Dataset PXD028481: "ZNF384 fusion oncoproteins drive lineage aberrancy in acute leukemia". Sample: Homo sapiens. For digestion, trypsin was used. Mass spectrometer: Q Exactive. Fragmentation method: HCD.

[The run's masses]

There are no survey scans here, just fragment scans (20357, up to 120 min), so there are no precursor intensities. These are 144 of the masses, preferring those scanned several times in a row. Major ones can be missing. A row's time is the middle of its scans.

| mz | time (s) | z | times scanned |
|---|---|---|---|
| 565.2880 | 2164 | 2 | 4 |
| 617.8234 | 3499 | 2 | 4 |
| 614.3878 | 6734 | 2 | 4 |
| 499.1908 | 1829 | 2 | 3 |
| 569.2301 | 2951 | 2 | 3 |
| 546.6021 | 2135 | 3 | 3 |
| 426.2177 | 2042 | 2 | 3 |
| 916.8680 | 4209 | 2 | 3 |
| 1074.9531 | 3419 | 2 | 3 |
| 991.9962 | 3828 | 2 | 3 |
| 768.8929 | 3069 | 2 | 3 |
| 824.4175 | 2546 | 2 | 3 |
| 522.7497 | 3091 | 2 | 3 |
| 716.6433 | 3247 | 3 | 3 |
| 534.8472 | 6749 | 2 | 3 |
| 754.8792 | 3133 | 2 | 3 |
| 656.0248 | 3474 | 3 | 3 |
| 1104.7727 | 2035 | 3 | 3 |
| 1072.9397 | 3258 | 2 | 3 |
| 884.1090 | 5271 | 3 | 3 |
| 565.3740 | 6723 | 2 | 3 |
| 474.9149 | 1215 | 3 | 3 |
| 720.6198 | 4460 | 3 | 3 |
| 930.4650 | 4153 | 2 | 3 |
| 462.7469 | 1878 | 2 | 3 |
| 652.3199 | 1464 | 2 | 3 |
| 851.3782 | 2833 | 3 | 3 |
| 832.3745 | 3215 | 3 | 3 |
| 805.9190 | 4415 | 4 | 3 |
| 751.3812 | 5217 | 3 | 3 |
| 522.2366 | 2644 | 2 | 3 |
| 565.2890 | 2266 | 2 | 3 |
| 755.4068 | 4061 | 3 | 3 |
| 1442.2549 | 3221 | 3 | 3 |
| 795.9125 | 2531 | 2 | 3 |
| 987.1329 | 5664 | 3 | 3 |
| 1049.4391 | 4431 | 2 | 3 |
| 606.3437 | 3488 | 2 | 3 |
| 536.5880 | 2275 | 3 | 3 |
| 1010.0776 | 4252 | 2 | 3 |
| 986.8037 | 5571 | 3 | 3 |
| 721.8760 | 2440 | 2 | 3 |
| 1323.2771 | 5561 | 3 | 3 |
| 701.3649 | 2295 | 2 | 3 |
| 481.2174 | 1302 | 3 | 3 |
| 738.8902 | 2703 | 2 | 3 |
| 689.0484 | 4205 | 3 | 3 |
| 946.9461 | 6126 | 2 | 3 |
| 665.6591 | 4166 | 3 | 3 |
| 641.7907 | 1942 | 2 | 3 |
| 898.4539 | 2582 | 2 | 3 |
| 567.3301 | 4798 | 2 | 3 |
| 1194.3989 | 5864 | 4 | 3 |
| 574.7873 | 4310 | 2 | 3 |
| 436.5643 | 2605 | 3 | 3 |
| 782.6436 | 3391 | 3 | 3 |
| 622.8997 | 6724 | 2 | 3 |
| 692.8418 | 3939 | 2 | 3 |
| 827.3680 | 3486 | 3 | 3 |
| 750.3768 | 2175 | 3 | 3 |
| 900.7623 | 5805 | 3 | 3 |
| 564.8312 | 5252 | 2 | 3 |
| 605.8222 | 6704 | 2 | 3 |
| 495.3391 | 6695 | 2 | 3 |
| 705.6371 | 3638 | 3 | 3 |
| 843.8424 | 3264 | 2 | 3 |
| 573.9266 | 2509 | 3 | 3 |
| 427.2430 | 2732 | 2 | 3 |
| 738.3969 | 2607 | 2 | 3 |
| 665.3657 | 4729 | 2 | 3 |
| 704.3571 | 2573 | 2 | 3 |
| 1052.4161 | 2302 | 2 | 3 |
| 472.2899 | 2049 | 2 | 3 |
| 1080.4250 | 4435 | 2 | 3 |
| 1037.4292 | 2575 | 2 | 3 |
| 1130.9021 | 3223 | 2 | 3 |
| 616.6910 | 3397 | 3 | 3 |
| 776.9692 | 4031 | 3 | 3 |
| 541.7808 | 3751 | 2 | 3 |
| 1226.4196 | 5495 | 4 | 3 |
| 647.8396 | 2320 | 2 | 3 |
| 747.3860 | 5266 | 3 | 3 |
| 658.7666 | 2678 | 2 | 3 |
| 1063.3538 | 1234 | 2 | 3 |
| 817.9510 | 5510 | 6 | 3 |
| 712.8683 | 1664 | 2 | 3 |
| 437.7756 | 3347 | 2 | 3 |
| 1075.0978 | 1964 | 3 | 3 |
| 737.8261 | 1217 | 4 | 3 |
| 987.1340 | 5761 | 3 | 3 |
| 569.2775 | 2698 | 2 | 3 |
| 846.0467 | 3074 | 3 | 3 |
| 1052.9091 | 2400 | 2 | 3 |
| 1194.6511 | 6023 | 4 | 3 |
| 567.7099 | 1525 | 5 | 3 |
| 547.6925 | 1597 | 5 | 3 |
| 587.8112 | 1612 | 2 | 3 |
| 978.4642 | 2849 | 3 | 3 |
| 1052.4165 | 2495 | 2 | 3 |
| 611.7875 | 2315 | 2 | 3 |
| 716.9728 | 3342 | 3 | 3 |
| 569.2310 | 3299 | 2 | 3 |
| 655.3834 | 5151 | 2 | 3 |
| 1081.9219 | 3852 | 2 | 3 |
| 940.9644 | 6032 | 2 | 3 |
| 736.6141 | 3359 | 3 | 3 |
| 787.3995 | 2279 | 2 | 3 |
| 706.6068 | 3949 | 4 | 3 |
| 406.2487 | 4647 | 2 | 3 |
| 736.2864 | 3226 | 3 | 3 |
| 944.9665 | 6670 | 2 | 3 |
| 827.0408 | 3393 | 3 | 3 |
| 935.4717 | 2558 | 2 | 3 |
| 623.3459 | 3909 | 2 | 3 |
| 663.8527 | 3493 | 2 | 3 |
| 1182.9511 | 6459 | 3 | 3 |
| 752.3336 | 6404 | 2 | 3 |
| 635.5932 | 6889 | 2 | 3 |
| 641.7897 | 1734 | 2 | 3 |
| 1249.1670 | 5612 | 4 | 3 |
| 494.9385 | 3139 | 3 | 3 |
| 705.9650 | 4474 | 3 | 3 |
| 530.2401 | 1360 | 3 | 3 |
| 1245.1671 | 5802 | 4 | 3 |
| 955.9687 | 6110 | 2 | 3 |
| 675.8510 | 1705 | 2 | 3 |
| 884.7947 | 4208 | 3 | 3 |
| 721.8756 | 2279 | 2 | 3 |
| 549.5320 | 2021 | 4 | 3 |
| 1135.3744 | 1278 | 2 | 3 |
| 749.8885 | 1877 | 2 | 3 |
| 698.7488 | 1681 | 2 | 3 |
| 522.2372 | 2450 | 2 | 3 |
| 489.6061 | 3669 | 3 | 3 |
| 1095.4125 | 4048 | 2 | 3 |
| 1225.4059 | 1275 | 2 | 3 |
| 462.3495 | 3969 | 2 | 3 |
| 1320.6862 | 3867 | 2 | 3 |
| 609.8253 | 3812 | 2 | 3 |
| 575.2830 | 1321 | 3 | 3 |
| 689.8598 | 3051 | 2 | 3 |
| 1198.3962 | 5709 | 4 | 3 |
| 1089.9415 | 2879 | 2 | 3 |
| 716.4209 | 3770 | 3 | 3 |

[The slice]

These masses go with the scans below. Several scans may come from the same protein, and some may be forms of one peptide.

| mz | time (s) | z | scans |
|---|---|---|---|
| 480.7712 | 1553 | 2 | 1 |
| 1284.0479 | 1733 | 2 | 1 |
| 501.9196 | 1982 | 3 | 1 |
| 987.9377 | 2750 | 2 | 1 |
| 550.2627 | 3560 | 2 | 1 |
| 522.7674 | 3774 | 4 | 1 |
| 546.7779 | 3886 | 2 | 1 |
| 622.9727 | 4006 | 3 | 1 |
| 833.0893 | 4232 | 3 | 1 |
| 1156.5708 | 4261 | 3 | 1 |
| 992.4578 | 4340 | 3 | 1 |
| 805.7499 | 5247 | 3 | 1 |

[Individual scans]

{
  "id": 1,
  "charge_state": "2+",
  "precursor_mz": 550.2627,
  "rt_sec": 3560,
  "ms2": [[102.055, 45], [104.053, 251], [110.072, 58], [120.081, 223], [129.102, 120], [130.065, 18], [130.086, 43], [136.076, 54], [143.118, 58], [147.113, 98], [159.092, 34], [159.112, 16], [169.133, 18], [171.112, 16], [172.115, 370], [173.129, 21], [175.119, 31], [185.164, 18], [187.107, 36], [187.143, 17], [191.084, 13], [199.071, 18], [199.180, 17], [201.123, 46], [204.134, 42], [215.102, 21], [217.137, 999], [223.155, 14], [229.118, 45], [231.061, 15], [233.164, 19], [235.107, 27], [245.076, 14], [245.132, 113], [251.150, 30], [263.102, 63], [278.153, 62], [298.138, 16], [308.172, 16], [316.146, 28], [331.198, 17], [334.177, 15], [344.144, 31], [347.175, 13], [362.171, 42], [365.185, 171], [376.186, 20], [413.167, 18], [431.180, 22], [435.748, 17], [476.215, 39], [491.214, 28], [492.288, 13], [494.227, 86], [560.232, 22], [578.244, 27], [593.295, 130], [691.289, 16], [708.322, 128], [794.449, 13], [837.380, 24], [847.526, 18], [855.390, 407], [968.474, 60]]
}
Match: MIFDVESMK (99%)
Peak labels: imm(E) (102.055); imm(M) (104.053); imm(F) (120.081); y1-H2O (129.102); y1-NH3 (130.086); y1 (147.113); int DV-CO (187.107); int VE-CO (201.123); int DV (215.102); a2 (217.137); int VE (229.118); int FD-CO (235.107); b2 (245.132); int FD (263.102); y2 (278.153); int DVE (344.144); y3-H2O (347.175); int FDV (362.171); y3 (365.185); int IFD (376.186); y4-H2O (476.215); int FDVE (491.214); y4 (494.227); y5 (593.295); y6-NH3 (691.289); y6 (708.322); y7-H2O (837.380); y7 (855.390); y8 (968.474)

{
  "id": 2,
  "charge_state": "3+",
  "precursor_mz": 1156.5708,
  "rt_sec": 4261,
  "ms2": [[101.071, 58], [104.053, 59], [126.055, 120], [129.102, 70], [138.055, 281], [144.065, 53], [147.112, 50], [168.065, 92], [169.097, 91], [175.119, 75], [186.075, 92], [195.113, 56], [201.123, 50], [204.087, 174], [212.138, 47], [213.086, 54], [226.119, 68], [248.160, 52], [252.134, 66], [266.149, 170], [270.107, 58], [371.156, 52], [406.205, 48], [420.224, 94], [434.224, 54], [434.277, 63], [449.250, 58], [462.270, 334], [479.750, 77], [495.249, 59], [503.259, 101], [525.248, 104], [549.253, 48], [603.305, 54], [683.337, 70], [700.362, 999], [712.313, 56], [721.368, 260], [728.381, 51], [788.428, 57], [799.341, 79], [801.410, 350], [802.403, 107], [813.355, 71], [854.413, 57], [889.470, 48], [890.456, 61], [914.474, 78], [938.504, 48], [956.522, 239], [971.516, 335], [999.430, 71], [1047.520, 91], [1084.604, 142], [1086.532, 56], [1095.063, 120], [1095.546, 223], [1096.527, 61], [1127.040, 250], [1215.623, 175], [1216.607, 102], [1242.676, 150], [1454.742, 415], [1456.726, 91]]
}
Match: GAMPPAPVPAGTPAPPGPATMM(ox)PDGTLGLTPPTTER (45%) / GAMPPAPVPAGTPAPPGPATM(ox)MPDGTLGLTPPTTER (40%)
The peaks do not settle the modification site.
Peak labels for the leading candidate: a2 (101.071); imm(M) (104.053); int PA (169.097); y1 (175.119); int PP (195.113); int PD (213.086); int PAG (226.119); int PPG (252.134); int PPA (266.149); int PDG (270.107); int PDGT (371.156); int PAPPG (420.224); int PPAPV (462.270); b6 (525.248); y5 (603.305); y6-NH3 (683.337); y6 (700.362); b8 (721.368); y7 (801.410); b10 (889.470); y9 (971.516); b12 (1047.520); y10 (1084.604); y22++ (1127.040); b14 (1215.623); y12 (1242.676); y14 (1454.742)

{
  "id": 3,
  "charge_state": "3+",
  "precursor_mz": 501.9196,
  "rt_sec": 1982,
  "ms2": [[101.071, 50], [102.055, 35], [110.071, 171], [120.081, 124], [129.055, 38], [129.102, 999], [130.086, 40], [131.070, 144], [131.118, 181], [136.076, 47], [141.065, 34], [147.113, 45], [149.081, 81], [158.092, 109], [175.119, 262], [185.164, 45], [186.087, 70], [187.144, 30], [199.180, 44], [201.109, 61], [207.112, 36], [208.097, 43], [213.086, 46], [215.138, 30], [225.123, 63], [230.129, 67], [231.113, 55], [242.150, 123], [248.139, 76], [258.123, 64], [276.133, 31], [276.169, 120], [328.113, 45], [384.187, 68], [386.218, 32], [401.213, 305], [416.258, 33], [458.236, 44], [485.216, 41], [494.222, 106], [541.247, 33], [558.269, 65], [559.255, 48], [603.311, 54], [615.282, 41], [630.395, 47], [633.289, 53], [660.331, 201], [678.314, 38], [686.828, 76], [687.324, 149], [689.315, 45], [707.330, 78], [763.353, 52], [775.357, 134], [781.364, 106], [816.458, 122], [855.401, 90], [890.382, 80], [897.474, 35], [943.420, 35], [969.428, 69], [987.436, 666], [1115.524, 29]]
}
Match: IQFKPDDGTTPER (99%)
Peak labels: imm(Q) (101.071); imm(E) (102.055); imm(F) (120.081); y1-NH3 (158.092); y1 (175.119); y3++ (201.109); int PD (213.086); b2-NH3 (225.123); b2 (242.150); int QF-CO (248.139); int QF (276.133); int FK (276.169); int PDD (328.113); y3-NH3 (384.187); y3 (401.213); y9-H2O++ (485.216); y9++ (494.222); y10++ (558.269); y5 (603.311); y6 (660.331); y12-H2O++ (686.828); y12-NH3++ (687.324); y7 (775.357); y8 (890.382); y9-H2O (969.428); y9 (987.436); y10 (1115.524)

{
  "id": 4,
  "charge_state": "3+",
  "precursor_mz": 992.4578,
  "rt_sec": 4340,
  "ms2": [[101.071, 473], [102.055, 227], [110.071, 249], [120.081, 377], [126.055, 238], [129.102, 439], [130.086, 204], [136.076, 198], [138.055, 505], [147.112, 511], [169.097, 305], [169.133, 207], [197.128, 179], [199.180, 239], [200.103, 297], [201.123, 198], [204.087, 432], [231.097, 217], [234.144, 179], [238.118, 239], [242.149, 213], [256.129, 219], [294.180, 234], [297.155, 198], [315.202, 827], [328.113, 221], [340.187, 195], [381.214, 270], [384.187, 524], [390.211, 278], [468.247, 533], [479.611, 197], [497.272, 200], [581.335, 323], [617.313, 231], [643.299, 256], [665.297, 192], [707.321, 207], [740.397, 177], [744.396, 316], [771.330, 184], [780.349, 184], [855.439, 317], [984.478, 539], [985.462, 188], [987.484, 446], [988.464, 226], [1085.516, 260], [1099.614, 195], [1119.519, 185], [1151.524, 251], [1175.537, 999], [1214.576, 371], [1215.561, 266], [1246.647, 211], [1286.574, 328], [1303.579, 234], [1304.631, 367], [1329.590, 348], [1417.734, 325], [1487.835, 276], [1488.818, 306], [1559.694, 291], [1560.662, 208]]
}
Match: LLDRNQDETEDTELQGMNEYLSSFK (99%)
Peak labels: imm(Q) (101.071); imm(E) (102.055); imm(F) (120.081); y1-H2O (129.102); y1-NH3 (130.086); imm(Y) (136.076); y1 (147.112); a2 (199.180); int LS (201.123); int ET (231.097); int LQ (242.149); y2 (294.180); y3 (381.214); y4 (468.247); y5 (581.335); y11-H2O++ (643.299); b11++ (665.297); b12-NH3++ (707.321); b6 (740.397); y6 (744.396); b13-H2O++ (771.330); b13++ (780.349); b7 (855.439); b8 (984.478); y8 (987.484); b9 (1085.516); y10 (1175.537); b10 (1214.576); y11-NH3 (1286.574); y11 (1303.579); b11 (1329.590); b13 (1559.694)

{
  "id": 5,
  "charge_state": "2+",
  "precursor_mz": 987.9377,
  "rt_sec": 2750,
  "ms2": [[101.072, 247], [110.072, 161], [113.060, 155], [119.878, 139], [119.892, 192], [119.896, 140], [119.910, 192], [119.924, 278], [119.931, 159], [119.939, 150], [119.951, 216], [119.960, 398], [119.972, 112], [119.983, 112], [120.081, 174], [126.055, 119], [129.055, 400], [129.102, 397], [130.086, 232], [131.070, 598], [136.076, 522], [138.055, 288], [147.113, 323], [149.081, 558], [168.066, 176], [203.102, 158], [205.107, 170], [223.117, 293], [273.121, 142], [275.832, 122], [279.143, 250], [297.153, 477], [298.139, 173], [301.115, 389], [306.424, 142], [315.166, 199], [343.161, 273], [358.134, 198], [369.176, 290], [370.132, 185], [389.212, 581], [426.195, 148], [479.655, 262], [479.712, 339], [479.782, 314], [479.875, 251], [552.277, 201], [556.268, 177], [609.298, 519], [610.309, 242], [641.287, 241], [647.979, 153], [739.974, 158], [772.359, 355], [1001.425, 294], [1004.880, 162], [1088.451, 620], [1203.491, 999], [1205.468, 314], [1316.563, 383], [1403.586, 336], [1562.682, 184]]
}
Match: IGGDAGTSLN(deam)SNDYGYGGQK (99%)
Peak labels: imm(Q) (101.072); y1-H2O (129.102); y1-NH3 (130.086); imm(Y) (136.076); y1 (147.113); y3-NH3 (315.166); b4 (343.161); y4 (389.212); y5 (552.277); y6 (609.298); b8-H2O (641.287); y7 (772.359); y9 (1001.425); y10 (1088.451); b13 (1203.491); y12 (1316.563); y13 (1403.586)

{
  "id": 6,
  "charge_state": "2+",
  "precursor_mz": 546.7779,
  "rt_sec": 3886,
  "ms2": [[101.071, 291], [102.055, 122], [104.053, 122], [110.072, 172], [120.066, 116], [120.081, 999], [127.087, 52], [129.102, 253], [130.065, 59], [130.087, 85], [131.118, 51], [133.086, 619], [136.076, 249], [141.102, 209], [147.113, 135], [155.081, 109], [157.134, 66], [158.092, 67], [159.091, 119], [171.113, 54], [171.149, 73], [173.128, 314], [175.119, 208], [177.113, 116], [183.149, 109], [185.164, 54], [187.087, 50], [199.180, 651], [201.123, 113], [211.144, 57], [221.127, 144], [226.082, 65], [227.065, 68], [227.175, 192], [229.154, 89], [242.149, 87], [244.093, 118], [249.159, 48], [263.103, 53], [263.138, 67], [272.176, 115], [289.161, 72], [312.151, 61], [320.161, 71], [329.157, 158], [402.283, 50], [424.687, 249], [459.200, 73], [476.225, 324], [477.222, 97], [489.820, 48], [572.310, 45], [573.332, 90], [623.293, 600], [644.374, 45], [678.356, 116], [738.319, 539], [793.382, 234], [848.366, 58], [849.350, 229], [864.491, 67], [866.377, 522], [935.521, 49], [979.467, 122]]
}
Match: LWDFIENR (99%)
Peak labels: imm(E) (102.055); imm(F) (120.081); y1-NH3 (158.092); imm(W) (159.091); y1 (175.119); a2 (272.176); y2 (289.161); y5 (678.356); y6 (793.382); y7 (979.467)

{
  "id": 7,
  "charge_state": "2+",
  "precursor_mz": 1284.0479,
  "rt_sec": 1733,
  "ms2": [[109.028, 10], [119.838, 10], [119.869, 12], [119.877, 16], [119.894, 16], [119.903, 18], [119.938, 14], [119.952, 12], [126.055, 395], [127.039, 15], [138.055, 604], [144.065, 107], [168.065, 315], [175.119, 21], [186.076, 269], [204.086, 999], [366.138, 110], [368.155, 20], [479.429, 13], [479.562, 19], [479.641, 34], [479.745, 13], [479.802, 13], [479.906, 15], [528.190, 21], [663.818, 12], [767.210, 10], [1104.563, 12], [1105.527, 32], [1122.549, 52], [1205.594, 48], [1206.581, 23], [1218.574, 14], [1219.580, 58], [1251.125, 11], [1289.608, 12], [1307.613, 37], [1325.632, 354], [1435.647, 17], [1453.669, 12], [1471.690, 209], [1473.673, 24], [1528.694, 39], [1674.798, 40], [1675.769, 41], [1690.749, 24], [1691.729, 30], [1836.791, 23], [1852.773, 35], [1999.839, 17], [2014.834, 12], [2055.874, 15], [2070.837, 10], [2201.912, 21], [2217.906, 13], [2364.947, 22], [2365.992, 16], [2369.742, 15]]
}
Match: unidentified

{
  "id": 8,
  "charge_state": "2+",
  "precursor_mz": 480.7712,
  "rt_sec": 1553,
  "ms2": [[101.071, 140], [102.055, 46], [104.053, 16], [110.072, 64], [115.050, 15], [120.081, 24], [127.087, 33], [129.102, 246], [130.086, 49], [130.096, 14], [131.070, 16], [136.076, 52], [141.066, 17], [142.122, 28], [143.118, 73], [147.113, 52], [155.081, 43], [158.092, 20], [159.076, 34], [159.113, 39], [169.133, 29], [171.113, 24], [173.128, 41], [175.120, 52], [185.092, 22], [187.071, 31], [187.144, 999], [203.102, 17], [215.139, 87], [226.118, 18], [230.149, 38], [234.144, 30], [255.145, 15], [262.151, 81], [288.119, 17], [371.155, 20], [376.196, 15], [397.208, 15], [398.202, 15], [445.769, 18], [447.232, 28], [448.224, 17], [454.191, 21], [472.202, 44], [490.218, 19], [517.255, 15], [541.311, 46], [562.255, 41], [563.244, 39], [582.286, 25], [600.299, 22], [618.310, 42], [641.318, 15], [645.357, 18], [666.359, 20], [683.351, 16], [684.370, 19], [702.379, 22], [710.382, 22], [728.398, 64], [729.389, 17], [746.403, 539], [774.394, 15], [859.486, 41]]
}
Match: TLKINDEK (90%)
Peak labels: imm(E) (102.055); y1-H2O (129.102); y1-NH3 (130.086); y1 (147.113); a2 (187.144); b2 (215.139); int INDE (472.202); y5-H2O (600.299); y5 (618.310); y6-H2O (728.398); y6 (746.403); y7 (859.486)

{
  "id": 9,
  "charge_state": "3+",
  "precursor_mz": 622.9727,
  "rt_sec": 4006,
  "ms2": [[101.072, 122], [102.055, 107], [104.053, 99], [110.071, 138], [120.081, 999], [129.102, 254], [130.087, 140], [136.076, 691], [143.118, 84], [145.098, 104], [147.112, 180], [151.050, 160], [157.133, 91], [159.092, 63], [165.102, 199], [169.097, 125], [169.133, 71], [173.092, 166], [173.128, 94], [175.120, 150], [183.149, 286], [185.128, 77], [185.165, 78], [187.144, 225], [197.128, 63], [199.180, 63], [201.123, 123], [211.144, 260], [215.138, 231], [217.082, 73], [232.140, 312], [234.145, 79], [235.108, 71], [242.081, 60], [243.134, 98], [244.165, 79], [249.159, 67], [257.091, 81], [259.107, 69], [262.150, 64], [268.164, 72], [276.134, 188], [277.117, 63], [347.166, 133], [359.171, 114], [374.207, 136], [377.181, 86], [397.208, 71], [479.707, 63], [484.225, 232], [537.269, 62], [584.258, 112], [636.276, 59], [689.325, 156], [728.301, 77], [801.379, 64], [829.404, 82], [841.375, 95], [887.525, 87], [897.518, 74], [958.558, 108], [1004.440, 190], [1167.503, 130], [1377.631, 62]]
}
Match: FQTIPLYYIEDHN(deam)GR (99%)
Peak labels: imm(Q) (101.072); imm(E) (102.055); imm(H) (110.071); imm(F) (120.081); imm(Y) (136.076); y1 (175.120); int IP-CO (183.149); int TI-CO (187.144); int TI-H2O (197.128); int IP (211.144); int TI (215.138); y2 (232.140); int IE (243.134); b2-NH3 (259.107); b2 (276.134); y3 (347.166); b3-H2O (359.171); int PLY (374.207); b3 (377.181); y4 (484.225); int PLYY (537.269); y9++ (584.258); y11++ (689.325); y6 (728.301); y7 (841.375); y8 (1004.440); y9 (1167.503); y11 (1377.631)

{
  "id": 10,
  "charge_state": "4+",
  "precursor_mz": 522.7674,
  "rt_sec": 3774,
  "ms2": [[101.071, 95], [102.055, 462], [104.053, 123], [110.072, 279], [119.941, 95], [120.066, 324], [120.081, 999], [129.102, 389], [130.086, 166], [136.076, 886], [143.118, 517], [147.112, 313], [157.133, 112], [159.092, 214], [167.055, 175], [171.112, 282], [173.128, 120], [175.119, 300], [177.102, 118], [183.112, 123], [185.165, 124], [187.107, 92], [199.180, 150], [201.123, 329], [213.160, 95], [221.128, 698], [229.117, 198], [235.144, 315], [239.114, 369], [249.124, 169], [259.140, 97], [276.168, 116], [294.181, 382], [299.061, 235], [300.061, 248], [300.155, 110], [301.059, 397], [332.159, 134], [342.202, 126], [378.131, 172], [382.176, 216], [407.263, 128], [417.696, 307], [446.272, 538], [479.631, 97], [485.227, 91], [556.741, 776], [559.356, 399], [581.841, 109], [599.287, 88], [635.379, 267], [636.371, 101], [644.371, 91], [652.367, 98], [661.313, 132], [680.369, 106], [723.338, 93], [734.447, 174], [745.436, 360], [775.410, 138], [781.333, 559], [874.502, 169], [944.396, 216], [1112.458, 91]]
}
Match: THATTHNAYDLEVIDIFK (99%)
Peak labels: imm(E) (102.055); imm(H) (110.072); imm(F) (120.081); y1-H2O (129.102); y1-NH3 (130.086); imm(Y) (136.076); y1 (147.112); b2 (239.114); y2-H2O (276.168); y2 (294.181); int LEV (342.202); b7++ (382.176); y3 (407.263); b8++ (417.696); b13+++ (485.227); b10++ (556.741); y5 (635.379); y6 (734.447)

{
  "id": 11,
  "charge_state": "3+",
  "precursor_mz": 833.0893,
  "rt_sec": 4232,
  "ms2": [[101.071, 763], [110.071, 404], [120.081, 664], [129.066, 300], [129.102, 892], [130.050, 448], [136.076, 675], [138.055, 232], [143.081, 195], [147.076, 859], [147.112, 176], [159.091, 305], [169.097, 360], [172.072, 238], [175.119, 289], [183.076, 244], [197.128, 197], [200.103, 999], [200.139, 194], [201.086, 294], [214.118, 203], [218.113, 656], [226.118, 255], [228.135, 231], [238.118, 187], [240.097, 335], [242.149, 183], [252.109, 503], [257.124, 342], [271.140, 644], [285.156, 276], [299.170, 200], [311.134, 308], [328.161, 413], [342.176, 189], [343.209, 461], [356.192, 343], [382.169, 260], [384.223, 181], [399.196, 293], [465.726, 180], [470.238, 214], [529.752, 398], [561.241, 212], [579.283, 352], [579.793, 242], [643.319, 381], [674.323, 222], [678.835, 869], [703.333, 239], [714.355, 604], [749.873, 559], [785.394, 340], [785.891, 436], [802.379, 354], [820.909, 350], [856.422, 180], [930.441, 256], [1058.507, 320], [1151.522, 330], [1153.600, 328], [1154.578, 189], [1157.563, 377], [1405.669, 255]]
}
Match: QQLQVTGDASESAEDIFFRRAK with an M+1 precursor (50%)
Peak labels: a1 (101.071); imm(F) (120.081); y1-H2O (129.102); y1 (147.112); y2-H2O (200.139); b2-NH3 (240.097); b2 (257.124); b11 (1157.563)

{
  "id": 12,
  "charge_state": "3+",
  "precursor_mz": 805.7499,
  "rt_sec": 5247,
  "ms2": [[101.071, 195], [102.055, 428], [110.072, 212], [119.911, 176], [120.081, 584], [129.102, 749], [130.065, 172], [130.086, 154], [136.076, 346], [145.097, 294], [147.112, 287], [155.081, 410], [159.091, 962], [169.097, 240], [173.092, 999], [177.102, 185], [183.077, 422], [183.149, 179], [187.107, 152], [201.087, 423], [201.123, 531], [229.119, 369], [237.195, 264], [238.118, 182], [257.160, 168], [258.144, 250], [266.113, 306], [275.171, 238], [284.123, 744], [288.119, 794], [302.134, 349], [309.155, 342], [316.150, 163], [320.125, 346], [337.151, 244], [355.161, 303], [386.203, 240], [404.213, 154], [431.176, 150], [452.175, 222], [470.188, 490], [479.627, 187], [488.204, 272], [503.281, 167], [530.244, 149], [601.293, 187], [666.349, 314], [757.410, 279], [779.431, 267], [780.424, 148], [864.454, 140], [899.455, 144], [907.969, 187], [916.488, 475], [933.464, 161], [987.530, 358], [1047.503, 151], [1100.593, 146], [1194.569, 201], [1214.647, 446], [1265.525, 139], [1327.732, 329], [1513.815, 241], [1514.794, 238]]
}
Match: EATADISDVWLNLAHIYVEQK (99%)
Peak labels: imm(Q) (101.071); a1 (102.055); imm(H) (110.072); y1-H2O (129.102); y1-NH3 (130.086); imm(Y) (136.076); y1 (147.112); imm(W) (159.091); a2 (173.092); b2-H2O (183.077); b2 (201.087); int IS (201.123); int DI (229.119); y2-H2O (257.160); y2-NH3 (258.144); y2 (275.171); b3-H2O (284.123); int TAD (288.119); b3 (302.134); int DIS (316.150); b4-H2O (355.161); y3-H2O (386.203); y3 (404.213); int DISD (431.176); b5-H2O (470.188); b5 (488.204); y4 (503.281); y5 (666.349); y12++ (757.410); y6 (779.431); y14++ (864.454); y7-NH3 (899.455); y15++ (907.969); y7 (916.488); y8 (987.530); y9 (1100.593); y10 (1214.647); y11 (1327.732); y12 (1513.815)

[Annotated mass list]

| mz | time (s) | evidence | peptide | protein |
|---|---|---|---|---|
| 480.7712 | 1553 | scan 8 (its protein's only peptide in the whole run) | TLKINDEK | ARFGEF2 (rests on one peptide) |
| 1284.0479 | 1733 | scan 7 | unknown | - |
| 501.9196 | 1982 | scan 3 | IQFKPDDGTTPER | FUBP1 |
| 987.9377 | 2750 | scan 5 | IGGDAGTSLN(deam)SNDYGYGGQK | FUBP1 |
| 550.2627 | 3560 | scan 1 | MIFDVESMK | PARP1 |
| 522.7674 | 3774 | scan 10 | THATTHNAYDLEVIDIFK | PARP1 |
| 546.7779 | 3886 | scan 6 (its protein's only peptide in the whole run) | LWDFIENR | MKRN2 (rests on one peptide) |
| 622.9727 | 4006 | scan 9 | FQTIPLYYIEDHN(deam)GR | BMS1 |
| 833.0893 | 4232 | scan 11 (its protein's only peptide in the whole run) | QQLQVTGDASESAEDIFFRRAK with an M+1 precursor (uncertain) | CACTIN, if the peptide is right (rests on one peptide) |
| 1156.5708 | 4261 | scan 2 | GAMPPAPVPAGTPAPPGPATMM(ox)PDGTLGLTPPTTER (site uncertain) | NONO |
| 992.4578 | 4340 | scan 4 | LLDRNQDETEDTELQGMNEYLSSFK | CHD4 |
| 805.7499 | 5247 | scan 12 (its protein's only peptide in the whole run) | EATADISDVWLNLAHIYVEQK | CTR9 (rests on one peptide) |

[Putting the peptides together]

- Scans 1 and 10: 2 peptides of Poly [ADP-ribose] polymerase 1 (PARP1, P09874). These scans cover residues 675-683 and 821-838 of its 1014 residues.
- Scans 3 and 5: 2 peptides of Far upstream element-binding protein 1 (FUBP1, Q96AE4). These scans cover residues 45-64 and 309-321 of its 644 residues.